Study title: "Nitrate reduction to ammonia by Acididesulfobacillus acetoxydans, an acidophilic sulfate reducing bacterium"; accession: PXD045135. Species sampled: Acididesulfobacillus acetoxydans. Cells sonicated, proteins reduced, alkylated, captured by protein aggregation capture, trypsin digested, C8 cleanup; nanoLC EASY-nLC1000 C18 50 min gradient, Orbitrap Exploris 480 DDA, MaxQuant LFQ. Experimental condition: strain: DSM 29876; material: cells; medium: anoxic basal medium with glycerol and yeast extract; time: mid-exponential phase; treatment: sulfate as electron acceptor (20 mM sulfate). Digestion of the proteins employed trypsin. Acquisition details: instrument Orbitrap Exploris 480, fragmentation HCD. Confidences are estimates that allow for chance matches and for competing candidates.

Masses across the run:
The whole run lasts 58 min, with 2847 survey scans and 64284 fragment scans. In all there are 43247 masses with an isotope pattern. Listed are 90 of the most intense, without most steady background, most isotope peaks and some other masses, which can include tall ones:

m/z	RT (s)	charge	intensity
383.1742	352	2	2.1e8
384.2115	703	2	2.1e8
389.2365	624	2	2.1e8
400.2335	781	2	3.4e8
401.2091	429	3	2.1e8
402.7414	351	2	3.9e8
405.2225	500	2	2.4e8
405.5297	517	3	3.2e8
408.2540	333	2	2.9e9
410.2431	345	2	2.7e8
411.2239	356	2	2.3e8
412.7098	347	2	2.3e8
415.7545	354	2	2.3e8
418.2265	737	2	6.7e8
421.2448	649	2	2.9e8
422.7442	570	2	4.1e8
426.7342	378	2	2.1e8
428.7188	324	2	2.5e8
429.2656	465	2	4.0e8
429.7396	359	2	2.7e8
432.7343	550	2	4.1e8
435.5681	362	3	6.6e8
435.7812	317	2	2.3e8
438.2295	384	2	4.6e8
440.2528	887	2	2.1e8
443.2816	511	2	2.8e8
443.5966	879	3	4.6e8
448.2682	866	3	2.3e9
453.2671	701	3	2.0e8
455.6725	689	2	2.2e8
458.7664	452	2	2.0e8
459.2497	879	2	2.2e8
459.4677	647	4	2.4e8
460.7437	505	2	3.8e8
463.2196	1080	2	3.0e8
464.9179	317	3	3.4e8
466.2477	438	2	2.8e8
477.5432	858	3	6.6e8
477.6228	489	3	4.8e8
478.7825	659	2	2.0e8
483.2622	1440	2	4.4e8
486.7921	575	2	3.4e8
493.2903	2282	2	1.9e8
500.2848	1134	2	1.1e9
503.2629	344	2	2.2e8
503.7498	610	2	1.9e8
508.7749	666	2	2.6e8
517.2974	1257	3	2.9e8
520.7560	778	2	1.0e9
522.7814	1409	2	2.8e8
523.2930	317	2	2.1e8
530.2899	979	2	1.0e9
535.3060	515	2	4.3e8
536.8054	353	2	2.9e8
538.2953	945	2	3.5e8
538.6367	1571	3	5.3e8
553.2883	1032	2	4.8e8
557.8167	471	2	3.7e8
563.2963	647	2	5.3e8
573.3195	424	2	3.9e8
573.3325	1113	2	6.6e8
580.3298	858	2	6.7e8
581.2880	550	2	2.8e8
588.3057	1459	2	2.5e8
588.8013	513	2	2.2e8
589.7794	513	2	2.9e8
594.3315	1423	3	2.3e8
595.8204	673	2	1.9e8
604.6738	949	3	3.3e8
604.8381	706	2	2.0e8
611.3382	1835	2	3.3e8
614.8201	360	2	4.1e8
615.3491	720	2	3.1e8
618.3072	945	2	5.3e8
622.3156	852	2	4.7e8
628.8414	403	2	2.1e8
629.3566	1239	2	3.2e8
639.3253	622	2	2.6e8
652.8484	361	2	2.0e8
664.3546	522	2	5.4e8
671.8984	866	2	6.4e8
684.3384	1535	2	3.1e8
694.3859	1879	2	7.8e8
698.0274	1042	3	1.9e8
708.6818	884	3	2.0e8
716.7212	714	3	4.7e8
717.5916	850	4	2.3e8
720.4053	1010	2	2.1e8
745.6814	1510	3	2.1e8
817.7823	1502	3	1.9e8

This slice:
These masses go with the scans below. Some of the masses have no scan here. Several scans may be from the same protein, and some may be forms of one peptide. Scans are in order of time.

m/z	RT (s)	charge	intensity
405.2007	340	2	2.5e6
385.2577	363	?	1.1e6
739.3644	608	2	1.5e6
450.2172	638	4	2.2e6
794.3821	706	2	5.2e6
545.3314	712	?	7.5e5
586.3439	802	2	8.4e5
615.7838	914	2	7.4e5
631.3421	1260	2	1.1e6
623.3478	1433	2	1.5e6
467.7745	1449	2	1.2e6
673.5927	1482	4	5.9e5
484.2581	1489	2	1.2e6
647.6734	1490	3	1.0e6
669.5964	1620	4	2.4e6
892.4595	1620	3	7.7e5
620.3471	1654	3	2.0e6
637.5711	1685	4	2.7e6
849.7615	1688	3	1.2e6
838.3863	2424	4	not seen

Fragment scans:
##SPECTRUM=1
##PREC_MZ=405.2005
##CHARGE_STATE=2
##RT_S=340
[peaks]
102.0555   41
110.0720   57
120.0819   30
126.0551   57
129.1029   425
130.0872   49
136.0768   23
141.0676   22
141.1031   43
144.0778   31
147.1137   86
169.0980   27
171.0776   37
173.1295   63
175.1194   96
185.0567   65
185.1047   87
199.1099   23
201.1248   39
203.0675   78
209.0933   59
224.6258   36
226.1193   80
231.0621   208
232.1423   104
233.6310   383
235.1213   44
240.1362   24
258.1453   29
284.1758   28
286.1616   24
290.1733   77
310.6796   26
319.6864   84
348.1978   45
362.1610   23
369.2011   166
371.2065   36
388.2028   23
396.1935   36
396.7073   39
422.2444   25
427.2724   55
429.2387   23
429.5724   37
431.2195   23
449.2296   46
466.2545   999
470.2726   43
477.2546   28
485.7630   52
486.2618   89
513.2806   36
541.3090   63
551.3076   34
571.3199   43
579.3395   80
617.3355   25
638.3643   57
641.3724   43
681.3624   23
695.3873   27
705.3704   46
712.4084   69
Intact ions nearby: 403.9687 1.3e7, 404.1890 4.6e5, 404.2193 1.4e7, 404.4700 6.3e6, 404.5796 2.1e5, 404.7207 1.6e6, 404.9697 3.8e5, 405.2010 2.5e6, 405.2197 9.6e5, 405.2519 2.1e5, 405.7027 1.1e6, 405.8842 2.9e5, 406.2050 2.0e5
Match: DDLPHGR, 99%
Ion assignments: immonium H (110.07) | y1 (175.12) | a2 (203.07) | b2 (231.06) | y2 (232.14) | y4^2 (233.63) | int(PH) (235.12) | y5^2 (290.17) | y3 (369.20) | precursor-H2O^2 (396.19) | y4-NH3 (449.23) | y4 (466.25) | y5 (579.34)

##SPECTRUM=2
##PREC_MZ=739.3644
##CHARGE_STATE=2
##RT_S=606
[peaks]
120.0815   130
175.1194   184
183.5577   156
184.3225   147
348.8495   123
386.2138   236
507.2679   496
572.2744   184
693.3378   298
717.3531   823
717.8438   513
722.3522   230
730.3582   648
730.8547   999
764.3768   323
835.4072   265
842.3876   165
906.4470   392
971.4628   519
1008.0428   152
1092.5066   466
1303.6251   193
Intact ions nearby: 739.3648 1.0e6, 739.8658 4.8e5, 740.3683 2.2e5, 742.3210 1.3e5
Match: TGARGEAAAGEAGFGR, 90%
Ion assignments: immonium F (120.08) | y1 (175.12) | b4 (386.21) | y5 (507.27) | b6 (572.27) | y7 (693.34) | precursor-H2O^2 (730.36) | precursor-NH3^2 (730.85) | y8 (764.38) | y9 (835.41) | y10 (906.45) | b11 (971.46) | y12 (1092.51) | b15 (1303.63)

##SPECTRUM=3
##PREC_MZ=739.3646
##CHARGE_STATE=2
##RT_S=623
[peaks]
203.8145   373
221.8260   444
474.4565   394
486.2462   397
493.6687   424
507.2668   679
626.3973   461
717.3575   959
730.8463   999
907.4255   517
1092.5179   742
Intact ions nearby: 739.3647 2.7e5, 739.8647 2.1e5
Match: TGARGEAAAGEAGFGR, 60% or other, 40%
Ion assignments: y5 (507.27) | precursor-NH3^2 (730.85) | y12 (1092.52)

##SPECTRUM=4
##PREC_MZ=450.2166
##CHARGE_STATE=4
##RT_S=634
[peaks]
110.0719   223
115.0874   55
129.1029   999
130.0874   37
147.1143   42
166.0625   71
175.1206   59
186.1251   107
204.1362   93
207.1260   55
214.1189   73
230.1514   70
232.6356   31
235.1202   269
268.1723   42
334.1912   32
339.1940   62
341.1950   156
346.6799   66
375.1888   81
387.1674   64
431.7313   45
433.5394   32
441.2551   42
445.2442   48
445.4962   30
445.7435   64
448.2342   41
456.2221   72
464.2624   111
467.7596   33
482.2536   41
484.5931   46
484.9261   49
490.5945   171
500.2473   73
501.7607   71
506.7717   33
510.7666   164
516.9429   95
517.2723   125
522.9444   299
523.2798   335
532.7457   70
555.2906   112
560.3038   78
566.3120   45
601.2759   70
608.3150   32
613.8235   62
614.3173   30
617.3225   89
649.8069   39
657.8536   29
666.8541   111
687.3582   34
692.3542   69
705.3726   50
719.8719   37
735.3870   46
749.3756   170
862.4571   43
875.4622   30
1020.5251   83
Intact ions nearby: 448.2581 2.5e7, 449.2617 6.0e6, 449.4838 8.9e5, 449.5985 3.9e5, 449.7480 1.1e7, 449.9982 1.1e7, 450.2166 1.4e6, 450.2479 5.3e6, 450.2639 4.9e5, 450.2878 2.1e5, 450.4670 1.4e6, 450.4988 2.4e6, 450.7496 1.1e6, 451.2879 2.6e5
Match: RDDLPHGRAEEESMR, 90%
Ion assignments: immonium H (110.07) | y1 (175.12) | y3-H2O (375.19) | b3 (387.17) | y11^3 (433.54) | b4 (500.25) | y9^2 (532.75) | y10^2 (601.28) | y11^2 (649.81)
Apparently also in the isolation window: TKPHVNVGTIGHVDHGK, charge 4, m/z 449.75; its peaks: y1 (147.11) | y2 (204.14) | b2 (230.15) | y3 (341.20) | y4 (456.22) | b4 (464.26) | y5 (555.29) | y6 (692.35) | y7 (749.38) | y8 (862.46) | y10 (1020.53)

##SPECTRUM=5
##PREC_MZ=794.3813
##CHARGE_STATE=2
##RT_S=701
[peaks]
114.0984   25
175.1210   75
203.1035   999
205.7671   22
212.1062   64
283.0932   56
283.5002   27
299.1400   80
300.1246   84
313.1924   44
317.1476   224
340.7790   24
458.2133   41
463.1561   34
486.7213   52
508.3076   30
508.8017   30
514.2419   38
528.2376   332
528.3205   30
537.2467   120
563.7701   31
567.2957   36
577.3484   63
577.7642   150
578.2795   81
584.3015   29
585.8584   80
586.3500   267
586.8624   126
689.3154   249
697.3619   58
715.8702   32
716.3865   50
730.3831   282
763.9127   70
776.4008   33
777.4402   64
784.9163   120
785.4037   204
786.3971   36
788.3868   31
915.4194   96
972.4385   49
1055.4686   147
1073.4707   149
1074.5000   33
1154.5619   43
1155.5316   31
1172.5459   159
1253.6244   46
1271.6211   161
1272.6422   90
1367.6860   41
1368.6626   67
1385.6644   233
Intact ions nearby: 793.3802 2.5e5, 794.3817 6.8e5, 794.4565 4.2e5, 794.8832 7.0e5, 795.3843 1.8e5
Match: TGAKDTDPEGTVVNPS, 90%
Ion assignments: y2 (203.10) | b3-H2O (212.11) | y3-H2O (299.14) | y3-NH3 (300.12) | y3 (317.15) | b9^2 (458.21) | b10^2 (486.72) | b11-H2O^2 (528.24) | b11^2 (537.25) | b12-H2O^2 (577.76) | b7 (689.32) | b9 (915.42) | b10 (972.44) | b11-H2O (1055.47) | b11 (1073.47) | b12-H2O (1154.56) | b12-NH3 (1155.53) | b12 (1172.55) | b13-H2O (1253.62) | b13 (1271.62) | b14-NH3 (1368.66) | b14 (1385.66)

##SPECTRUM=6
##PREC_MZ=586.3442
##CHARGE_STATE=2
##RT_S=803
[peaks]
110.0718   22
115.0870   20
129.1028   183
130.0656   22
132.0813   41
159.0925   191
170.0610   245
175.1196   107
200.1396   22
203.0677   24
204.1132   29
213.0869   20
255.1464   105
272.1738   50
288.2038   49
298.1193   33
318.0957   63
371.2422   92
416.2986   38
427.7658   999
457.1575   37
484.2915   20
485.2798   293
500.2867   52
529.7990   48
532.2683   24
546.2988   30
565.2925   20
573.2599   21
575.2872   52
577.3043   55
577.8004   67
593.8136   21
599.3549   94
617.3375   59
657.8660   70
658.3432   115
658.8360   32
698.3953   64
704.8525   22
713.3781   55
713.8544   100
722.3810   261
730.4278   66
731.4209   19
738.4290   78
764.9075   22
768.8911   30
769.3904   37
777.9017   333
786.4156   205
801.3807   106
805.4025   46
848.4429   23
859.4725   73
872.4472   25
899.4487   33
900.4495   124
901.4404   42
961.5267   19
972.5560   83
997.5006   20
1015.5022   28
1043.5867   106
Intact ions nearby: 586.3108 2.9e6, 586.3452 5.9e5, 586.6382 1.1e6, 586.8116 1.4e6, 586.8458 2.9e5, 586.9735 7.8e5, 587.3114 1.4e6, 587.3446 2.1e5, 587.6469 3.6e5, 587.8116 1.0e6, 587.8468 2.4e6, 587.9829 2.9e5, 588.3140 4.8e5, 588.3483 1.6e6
Match: KAIELANAVSR, 90%
Ion assignments: y1 (175.12) | b2 (200.14) | y5 (546.30) | y6 (617.34) | y7 (730.43) | y8 (859.47) | y9 (972.56) | y10 (1043.59)

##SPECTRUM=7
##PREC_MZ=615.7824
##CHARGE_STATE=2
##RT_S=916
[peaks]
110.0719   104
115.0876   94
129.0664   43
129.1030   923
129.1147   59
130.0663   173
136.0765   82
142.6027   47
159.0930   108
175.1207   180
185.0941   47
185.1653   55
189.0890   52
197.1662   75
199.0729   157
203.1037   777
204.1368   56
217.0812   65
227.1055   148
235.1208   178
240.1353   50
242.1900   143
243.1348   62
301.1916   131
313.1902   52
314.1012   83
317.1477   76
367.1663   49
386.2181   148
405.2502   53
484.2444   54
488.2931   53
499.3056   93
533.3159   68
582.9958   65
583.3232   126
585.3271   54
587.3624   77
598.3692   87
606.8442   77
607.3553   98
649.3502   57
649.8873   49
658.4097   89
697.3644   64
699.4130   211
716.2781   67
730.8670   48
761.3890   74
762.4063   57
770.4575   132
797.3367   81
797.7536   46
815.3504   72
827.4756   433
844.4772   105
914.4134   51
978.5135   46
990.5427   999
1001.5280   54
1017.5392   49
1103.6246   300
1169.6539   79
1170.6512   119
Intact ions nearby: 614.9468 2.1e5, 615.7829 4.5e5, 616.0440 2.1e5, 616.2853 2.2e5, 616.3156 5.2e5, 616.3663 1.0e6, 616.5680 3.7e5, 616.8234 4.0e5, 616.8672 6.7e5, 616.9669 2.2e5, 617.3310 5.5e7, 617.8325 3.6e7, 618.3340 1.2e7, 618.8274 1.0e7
Against scan 5, the neutral mass is about 357.20 Da lighter. Shared peaks include that scan's y2 and y3. Moved by the same mass: scan 5's b11 to 716.28 (b7 here), b12 to 815.35 (b8 here), b13 to 914.41 (b9 here).
Match: DTDPEGTVVNPS, 90%
Ion assignments: y2-H2O (185.09) | a2 (189.09) | b2-H2O (199.07) | y2 (203.10) | b2 (217.08) | b3-H2O (314.10) | y3 (317.15) | b7 (716.28) | b8-H2O (797.34) | b8 (815.35) | b9 (914.41)
Apparently also in the isolation window: KLYGATVIPNR, charge 2, m/z 616.37; its peaks: y1 (175.12) | b2 (242.19) | y3 (386.22) | b3 (405.25) | y4 (499.31) | y5 (598.37) | y7 (770.46) | y8 (827.48) | y9 (990.54) | y10 (1103.62)

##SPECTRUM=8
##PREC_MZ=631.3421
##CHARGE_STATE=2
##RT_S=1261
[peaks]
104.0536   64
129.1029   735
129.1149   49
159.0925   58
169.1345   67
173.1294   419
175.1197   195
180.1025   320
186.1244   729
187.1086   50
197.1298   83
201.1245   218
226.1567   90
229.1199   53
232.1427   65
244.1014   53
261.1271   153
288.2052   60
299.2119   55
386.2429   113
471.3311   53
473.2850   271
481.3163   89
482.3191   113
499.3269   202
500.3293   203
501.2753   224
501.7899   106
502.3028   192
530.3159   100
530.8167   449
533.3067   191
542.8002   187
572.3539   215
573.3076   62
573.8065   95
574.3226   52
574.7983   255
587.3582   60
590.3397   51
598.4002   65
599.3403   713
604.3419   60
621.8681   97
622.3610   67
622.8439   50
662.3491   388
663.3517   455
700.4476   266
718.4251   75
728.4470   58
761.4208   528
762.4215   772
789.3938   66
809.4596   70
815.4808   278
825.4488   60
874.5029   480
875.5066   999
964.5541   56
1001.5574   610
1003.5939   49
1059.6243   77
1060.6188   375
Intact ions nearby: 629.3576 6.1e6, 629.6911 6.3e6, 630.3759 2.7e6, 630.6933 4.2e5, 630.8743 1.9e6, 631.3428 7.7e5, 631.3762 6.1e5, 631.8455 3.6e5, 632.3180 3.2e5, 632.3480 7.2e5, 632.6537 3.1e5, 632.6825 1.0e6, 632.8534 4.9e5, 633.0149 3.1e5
Match: LM[Oxidation]WDKVGIQR, 99%
Ion assignments: immonium M (104.05) | immonium R (129.11) | immonium W (159.09) | y1 (175.12) | b2-CH4SO (197.13) | b2 (261.13) | y4 (473.29) | y8^2 (501.28) | y9-CH4SO^2 (542.80) | y5 (572.35) | y9^2 (574.80) | precursor-CH4SO^2 (599.34) | y6 (700.45) | b6 (789.39) | y7 (815.48) | y8 (1001.56)
Apparently also in the isolation window: SLGKLVETTVGR, charge 2, m/z 630.37; its peaks: b2 (201.12) | y2 (232.14) | b4 (386.24) | b5 (499.33) | y5 (533.31) | y6 (662.35) | y7 (761.42) | y8 (874.50) | y10 (1059.62)

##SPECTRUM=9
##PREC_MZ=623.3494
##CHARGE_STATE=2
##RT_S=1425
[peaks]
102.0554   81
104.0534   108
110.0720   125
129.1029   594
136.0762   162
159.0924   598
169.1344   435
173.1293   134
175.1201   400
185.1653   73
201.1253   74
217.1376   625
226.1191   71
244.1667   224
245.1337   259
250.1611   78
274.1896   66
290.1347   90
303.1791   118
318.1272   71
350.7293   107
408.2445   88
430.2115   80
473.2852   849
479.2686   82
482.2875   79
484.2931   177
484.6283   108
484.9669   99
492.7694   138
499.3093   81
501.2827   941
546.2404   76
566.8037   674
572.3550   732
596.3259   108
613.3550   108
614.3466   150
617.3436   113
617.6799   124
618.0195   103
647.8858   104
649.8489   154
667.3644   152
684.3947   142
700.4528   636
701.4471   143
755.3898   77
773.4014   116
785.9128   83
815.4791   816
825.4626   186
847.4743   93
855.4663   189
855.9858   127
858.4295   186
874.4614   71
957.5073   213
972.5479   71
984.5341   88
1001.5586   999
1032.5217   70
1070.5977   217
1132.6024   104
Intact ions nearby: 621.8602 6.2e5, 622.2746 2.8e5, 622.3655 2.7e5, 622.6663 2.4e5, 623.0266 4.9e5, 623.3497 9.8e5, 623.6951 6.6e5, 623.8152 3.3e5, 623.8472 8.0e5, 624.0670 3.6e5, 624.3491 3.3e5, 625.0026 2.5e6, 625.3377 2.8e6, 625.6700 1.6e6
Relative to scan 8, this peptide measures about 15.99 Da lighter. Shared peaks include scan 8's y1, y4, y5, y6, y7, y8 and y8^2. Moved by the same mass, divided by the ion's charge: scan 8's b6 to 773.40, y9^2 to 566.80.
Match: LMWDKVGIQR, 99%
Ion assignments: immonium M (104.05) | immonium W (159.09) | y1 (175.12) | a2 (217.14) | b2 (245.13) | int(MW-CO) (290.13) | y2 (303.18) | int(MW) (318.13) | y6^2 (350.73) | y7^2 (408.24) | int(WDK) (430.21) | y4 (473.29) | y8-NH3^2 (492.77) | y8^2 (501.28) | b4 (546.24) | y9^2 (566.80) | y5 (572.36) | precursor-H2O^2 (614.35) | y6 (700.45) | b6-H2O (755.39) | b6 (773.40) | y7 (815.48) | y8-NH3 (984.53) | y8 (1001.56) | y9 (1132.60)

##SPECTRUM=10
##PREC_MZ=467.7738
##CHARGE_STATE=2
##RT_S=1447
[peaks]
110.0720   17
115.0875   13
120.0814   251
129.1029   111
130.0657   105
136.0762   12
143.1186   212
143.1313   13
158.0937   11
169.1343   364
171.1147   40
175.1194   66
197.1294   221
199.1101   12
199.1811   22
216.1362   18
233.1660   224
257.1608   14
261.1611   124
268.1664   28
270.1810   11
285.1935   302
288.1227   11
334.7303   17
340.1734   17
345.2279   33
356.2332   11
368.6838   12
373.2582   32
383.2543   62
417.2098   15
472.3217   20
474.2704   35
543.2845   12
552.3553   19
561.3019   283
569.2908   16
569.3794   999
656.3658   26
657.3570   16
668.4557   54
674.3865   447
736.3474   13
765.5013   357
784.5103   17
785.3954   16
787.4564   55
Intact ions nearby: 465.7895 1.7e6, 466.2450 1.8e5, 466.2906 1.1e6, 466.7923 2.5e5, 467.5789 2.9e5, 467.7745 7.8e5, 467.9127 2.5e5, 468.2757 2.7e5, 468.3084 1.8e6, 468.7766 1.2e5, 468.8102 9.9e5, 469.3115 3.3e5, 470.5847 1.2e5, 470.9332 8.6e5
Match: FLISEAVR, 99%
Ion assignments: immonium F (120.08) | y1-NH3 (158.09) | y1 (175.12) | a2 (233.17) | y2-NH3 (257.16) | b2 (261.16) | int(SEA) (288.12) | y3 (345.23) | b3-H2O (356.23) | y4 (474.27) | y5-H2O (543.28) | y5 (561.30) | y6-NH3 (657.36) | y6 (674.39)
Apparently also in the isolation window: GIPVPVVVR, charge 2, m/z 468.31; its peaks: b2 (171.11) | b3 (268.17) | y3 (373.26) | y5 (569.38) | y7 (765.50)

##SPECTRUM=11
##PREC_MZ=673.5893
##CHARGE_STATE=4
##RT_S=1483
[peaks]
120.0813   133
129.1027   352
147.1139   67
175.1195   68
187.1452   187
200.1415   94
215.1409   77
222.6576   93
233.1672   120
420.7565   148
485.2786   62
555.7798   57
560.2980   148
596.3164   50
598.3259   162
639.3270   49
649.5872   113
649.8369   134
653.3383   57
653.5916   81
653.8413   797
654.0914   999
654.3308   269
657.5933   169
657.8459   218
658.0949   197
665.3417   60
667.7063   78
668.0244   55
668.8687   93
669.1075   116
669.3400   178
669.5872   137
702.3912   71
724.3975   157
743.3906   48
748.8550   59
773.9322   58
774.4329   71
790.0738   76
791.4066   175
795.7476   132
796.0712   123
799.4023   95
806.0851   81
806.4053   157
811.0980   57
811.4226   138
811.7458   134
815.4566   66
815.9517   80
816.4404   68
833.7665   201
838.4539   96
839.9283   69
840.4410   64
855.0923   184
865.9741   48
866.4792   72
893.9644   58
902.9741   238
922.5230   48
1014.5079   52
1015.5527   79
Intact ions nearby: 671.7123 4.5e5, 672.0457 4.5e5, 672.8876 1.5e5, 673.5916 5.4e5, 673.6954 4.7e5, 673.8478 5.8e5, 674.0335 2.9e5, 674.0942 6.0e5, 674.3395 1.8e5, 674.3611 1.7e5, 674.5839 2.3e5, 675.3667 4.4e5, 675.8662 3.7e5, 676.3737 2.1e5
Match: KM[Oxidation]GFDRVYPPGTMPEEPIADLRR, 80% or KMGFDRVYPPGTM[Oxidation]PEEPIADLRR, 5%
Ion assignments for the first candidate: immonium F (120.08) | y1 (175.12) | y3^2 (222.66) | y7^2 (420.76) | y8^2 (485.28) | b9^2 (555.78) | y15^3 (560.30) | y10^2 (598.33) | precursor-CH4SO^4 (657.59) | precursor-CH4SO^4 iso1 (657.85) | precursor-CH4SO^4 iso2 (658.09) | precursor-NH3^4 (669.34) | precursor-NH3^4 iso1 (669.59) | b13^2 (748.86) | y14^2 (791.41) | y21^3 (806.09) | y15^2 (839.93) | y22^3 (855.09)

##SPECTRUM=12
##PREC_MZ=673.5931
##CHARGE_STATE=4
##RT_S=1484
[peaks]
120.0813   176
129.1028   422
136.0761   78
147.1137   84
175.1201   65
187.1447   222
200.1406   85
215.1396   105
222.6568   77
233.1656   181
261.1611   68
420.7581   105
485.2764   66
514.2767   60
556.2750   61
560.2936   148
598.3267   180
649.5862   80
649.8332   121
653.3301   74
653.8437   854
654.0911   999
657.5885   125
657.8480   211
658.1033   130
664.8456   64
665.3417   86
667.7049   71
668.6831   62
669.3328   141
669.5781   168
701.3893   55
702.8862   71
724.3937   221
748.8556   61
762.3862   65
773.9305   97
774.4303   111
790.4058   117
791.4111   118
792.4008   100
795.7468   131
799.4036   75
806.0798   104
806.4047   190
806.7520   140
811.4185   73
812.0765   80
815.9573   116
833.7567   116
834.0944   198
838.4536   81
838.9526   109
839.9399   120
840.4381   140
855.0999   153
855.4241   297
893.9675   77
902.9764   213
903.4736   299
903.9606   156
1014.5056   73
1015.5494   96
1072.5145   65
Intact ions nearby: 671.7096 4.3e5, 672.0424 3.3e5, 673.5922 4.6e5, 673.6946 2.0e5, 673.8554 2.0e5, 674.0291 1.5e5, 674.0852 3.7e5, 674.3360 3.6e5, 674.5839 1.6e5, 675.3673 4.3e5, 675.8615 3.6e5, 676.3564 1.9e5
Match: KM[Oxidation]GFDRVYPPGTMPEEPIADLRR, 80% or KMGFDRVYPPGTM[Oxidation]PEEPIADLRR, 10%
Ion assignments for the first candidate: immonium F (120.08) | immonium Y (136.08) | y1 (175.12) | y3^2 (222.66) | y7^2 (420.76) | y8^2 (485.28) | y15^3 (560.29) | y10^2 (598.33) | precursor-NH3^4 (669.33) | precursor-NH3^4 iso1 (669.58) | b13^2 (748.86) | y14^2 (791.41) | y21^3 (806.08) | y15^2 (839.94) | y15^2 iso1 (840.44) | y22^3 (855.10)

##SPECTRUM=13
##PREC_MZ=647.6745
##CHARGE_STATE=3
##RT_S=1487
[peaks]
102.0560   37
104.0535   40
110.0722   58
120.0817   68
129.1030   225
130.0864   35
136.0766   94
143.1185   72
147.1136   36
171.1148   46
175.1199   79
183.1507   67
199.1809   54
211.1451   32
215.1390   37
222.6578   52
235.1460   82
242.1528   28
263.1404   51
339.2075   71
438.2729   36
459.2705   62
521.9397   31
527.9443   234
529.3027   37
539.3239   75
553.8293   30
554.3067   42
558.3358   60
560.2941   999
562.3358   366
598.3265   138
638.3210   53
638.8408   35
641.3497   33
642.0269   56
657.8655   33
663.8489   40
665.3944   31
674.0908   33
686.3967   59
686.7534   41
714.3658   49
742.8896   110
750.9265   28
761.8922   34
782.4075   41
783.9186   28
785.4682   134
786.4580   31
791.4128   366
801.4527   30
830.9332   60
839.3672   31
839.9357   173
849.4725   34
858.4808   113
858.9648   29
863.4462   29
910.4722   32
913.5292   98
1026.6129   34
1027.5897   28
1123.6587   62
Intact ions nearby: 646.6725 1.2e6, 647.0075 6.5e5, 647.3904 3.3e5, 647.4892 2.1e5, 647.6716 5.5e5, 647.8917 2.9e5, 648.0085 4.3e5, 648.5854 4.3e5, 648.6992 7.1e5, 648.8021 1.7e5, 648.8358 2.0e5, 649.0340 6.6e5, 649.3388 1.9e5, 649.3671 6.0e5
Match: VYPPGTMPEEPIADLRR, 99%
Ion assignments: immonium E (102.06) | immonium M (104.05) | immonium Y (136.08) | y1 (175.12) | y3^2 (222.66) | a2 (235.15) | b2 (263.14) | y14^3 (527.94) | y15^3 (560.29) | y10^2 (598.33) | y11^2 (663.85) | y12^2 (714.37) | y13^2 (742.89) | y14-H2O^2 (782.41) | y14^2 (791.41) | y15-H2O^2 (830.93) | y15^2 (839.94)

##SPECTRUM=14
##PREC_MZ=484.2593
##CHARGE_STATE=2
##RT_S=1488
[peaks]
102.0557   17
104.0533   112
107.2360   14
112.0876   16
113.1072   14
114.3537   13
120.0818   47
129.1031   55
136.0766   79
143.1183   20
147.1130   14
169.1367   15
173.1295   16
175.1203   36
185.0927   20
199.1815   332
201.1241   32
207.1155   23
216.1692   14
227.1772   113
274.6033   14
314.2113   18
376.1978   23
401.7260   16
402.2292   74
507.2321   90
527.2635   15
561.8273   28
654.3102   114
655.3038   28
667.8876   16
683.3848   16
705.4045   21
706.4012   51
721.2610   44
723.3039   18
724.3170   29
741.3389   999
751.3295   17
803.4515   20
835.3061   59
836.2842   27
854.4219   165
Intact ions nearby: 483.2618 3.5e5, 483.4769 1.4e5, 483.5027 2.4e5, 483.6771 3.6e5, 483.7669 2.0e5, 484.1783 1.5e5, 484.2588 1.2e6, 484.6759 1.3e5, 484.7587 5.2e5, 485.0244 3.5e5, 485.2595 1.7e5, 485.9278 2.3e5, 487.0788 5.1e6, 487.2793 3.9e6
Match: ILSFMNSR, 99%
Ion assignments: immonium M (104.05) | immonium R-NH3 (112.09) | immonium F (120.08) | int(LS-CO) (173.13) | y1 (175.12) | a2 (199.18) | int(LS) (201.12) | b2 (227.18) | b3 (314.21) | y3 (376.20) | y4 (507.23) | y5 (654.31) | y6-NH3 (724.32) | y6 (741.34) | y7 (854.42)

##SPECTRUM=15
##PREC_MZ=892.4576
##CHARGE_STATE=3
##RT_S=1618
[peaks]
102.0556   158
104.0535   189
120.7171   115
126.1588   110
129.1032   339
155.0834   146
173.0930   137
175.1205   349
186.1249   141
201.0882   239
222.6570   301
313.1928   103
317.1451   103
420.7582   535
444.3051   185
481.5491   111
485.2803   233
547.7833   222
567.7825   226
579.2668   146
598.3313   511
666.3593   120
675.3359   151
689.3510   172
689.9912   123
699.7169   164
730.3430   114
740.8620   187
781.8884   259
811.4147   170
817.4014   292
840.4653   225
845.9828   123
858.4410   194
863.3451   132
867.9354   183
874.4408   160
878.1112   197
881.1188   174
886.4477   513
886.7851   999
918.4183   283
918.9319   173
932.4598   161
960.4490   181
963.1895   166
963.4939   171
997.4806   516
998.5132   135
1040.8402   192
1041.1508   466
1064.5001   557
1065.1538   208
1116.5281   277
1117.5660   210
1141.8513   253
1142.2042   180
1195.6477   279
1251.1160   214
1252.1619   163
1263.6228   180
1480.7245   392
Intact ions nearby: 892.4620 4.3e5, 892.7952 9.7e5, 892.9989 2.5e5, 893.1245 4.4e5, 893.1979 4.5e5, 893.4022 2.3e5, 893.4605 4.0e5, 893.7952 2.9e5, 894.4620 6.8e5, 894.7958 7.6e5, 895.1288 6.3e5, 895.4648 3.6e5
Relative to scan 13, the neutral mass is about 734.35 Da heavier. The peaks in common include scan 13's y1, y3^2 and y10^2. Moved by the same mass: scan 13's b2 to 997.48 (b8 here).
Match: KMGFDRVYPPGTMPEEPIADLRR, 90%
Ion assignments: immonium E (102.06) | immonium M (104.05) | int(PG) (155.08) | y1 (175.12) | y3^2 (222.66) | y7^2 (420.76) | y3 (444.31) | y8^2 (485.28) | b9^2 (547.78) | b5 (579.27) | y10^2 (598.33) | b12^2 (675.34) | b13^2 (740.86) | b7-NH3 (817.40) | precursor-H2O^3 (886.45) | precursor-NH3^3 (886.79) | b16^2 (918.42) | b8 (997.48) | b20^2 (1116.53) | y10 (1195.65) | b22^2 (1251.12) | b13 (1480.72)

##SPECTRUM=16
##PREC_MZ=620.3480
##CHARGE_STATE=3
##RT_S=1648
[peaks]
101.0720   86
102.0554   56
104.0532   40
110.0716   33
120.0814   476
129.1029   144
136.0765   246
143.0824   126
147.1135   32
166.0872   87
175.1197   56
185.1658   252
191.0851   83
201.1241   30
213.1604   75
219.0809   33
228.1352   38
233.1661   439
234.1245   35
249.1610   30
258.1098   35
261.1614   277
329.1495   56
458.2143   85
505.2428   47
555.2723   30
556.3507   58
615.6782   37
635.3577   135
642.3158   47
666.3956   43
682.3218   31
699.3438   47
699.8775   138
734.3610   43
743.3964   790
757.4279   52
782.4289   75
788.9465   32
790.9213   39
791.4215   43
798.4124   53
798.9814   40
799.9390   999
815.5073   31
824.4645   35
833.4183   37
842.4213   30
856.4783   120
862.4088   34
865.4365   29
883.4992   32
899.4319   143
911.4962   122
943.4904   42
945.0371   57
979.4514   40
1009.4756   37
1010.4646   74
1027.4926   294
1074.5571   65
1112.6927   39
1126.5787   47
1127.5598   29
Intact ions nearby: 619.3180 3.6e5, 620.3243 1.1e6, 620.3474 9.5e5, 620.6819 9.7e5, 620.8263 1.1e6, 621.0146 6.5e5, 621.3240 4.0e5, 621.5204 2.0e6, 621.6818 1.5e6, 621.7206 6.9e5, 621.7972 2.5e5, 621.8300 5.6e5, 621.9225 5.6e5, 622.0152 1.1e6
Match: FLISEAVRGEGGQLINR, 99%
Ion assignments: immonium Q (101.07) | immonium E (102.06) | immonium F (120.08) | y1 (175.12) | int(IS) (201.12) | int(IN) (228.14) | a2 (233.17) | b2 (261.16) | y12^2 (635.36) | y13^2 (699.88) | y14^2 (743.40) | y7 (757.43) | y15-H2O^2 (790.92) | y15-NH3^2 (791.42) | y15^2 (799.94) | y16^2 (856.48) | y9 (943.49)
Apparently also in the isolation window: LVQGERDLYF, charge 2, m/z 620.32; its peaks: y1 (166.09) | b2 (213.16) | y2 (329.15) | b7 (798.41) | y7 (899.43) | b8 (911.50) | y8 (1027.49) | b9 (1074.56)

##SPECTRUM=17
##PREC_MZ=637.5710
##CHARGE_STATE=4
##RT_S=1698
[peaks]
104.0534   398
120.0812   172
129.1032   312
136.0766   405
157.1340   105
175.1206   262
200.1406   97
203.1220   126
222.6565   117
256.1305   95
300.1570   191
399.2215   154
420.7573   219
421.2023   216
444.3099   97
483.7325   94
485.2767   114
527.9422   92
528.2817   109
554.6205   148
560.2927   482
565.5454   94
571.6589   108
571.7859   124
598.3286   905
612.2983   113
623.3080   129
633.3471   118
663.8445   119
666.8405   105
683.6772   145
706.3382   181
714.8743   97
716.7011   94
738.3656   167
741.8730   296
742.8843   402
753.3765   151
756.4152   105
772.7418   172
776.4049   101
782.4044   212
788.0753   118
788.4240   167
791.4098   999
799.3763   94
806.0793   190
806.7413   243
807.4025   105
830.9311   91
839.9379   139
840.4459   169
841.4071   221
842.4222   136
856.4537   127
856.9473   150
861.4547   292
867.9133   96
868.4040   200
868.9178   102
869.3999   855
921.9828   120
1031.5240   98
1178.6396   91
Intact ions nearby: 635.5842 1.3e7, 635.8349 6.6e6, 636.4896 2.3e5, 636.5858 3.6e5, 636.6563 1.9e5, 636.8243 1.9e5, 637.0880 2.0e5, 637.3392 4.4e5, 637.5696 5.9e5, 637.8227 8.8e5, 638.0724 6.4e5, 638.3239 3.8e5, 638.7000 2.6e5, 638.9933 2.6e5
Against scan 15, the neutral mass is about 128.10 Da lighter. The peaks in common include that scan's y1, y3, y3^2, y7^2, y8^2 and y10^2. Moved by the same mass, divided by the ion's charge: scan 15's b8 to 869.40 (b7 here), b9^2 to 483.73 (b8^2 here).
Match: MGFDRVYPPGTMPEEPIADLRR, 99%
Ion assignments: immonium M (104.05) | immonium F (120.08) | immonium Y (136.08) | y1 (175.12) | y3^2 (222.66) | int(PGT) (256.13) | int(IAD) (300.16) | y10^3 (399.22) | y7^2 (420.76) | y3 (444.31) | b8^2 (483.73) | y8^2 (485.28) | y14^3 (527.94) | y14^3 iso1 (528.28) | y15^3 (560.29) | y10^2 (598.33) | y11^2 (663.84) | b6 (706.34) | y13^2 (742.88) | y14-H2O^2 (782.40) | y14^2 (791.41) | y21^3 (806.08) | y15-H2O^2 (830.93) | y15^2 (839.94) | y15^2 iso1 (840.45) | a7 (841.41) | b7 (869.40)

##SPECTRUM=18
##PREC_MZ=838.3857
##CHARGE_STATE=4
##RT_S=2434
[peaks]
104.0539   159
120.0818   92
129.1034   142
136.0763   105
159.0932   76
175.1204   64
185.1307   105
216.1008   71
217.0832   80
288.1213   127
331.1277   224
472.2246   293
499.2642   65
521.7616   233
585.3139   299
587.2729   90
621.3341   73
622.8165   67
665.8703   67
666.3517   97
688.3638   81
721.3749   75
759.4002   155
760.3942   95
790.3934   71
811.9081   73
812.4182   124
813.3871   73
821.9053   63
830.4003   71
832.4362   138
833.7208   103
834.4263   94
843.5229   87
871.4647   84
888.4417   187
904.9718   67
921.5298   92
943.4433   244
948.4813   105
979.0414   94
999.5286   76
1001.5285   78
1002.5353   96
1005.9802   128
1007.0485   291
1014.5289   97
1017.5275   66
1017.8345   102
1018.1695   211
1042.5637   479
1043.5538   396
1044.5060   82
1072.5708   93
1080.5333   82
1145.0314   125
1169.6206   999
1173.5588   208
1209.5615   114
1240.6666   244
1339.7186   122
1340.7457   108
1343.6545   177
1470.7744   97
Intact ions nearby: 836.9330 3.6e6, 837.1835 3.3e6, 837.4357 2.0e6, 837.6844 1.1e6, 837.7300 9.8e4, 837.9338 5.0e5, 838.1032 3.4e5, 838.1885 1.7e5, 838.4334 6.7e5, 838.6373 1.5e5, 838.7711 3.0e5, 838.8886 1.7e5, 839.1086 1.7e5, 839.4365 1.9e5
Match: SEALFDQAAEDYDSWYETEVGKAADRVER, 90%
Ion assignments: immonium F (120.08) | immonium Y (136.08) | immonium W (159.09) | y1 (175.12) | b2 (217.08) | b3 (288.12) | y12^2 (665.87) | y13-H2O^2 (721.37) | y14^2 (811.91) | y21^3 (830.40) | y15^2 (904.97) | y16^2 (948.48) | y17^2 (1005.98) | y19^2 (1145.03) | y20^2 (1209.56)
Apparently also in the isolation window: GRDAAVMANGVMVAPALEAAEELAR, charge 3, m/z 838.10; its peaks: y6 (688.36) | y7 (759.40) | b10 (943.44) | y9 (1001.53) | y10 (1072.57) | y11 (1169.62) | b12 (1173.56) | y12 (1240.67) | y14 (1470.77)

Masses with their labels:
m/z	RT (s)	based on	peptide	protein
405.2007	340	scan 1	DDLPHGR	L-aspartate oxidase (A0A8S0WVX0)
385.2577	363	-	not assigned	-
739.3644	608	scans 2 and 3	TGARGEAAAGEAGFGR	L-aspartate oxidase (A0A8S0WVX0)
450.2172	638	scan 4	RDDLPHGRAEEESMR	L-aspartate oxidase (A0A8S0WVX0)
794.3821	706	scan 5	TGAKDTDPEGTVVNPS	Uncharacterized protein (A0A8S0Y4C2)
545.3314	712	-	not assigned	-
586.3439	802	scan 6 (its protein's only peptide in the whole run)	KAIELANAVSR	HTH-type transcriptional regulatory protein TyrR (A0A8S0WEW3) (rests on one peptide)
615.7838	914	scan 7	DTDPEGTVVNPS	Uncharacterized protein (A0A8S0Y4C2)
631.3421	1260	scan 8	LM[Oxidation]WDKVGIQR	L-aspartate oxidase (A0A8S0WVX0)
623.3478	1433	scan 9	LMWDKVGIQR	L-aspartate oxidase (A0A8S0WVX0)
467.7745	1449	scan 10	FLISEAVR	L-aspartate oxidase (A0A8S0WVX0)
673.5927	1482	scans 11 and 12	KM[Oxidation]GFDRVYPPGTMPEEPIADLRR (site uncertain)	glmS
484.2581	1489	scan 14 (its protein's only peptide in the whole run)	ILSFMNSR	Chemotaxis receptor methyltransferase CheR, N-terminal (A0A8S0Y4S7) (rests on one peptide)
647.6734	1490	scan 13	VYPPGTMPEEPIADLRR	glmS
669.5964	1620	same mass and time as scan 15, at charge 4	KMGFDRVYPPGTMPEEPIADLRR	glmS
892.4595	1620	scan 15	KMGFDRVYPPGTMPEEPIADLRR	glmS
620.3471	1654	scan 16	FLISEAVRGEGGQLINR	L-aspartate oxidase (A0A8S0WVX0)
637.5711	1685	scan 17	MGFDRVYPPGTMPEEPIADLRR	glmS
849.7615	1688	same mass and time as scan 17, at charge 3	MGFDRVYPPGTMPEEPIADLRR	glmS
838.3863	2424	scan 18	SEALFDQAAEDYDSWYETEVGKAADRVER	Methyltransferase domain protein (A0A8S0W7N2)

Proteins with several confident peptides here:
- Scans 1, 2, 4, 8, 9, 10 and 16: 6 peptides of L-aspartate oxidase (DEACI_0555, A0A8S0WVX0). These scans cover residues 255-271, 418-433, 438-452 and 458-467 of its 556 residues. Scan 3 may belong here too.
- Scans 5 and 7: 2 peptides of Uncharacterized protein (DEACI_0166, A0A8S0Y4C2). These scans cover residues 62-77 of its 77 residues.
- Scans 11, 12, 13, 15 and 17: 3 peptides of Glutamate mutase sigma subunit (glmS, A0A8S0Y1I9). These scans cover residues 113-135 of its 140 residues.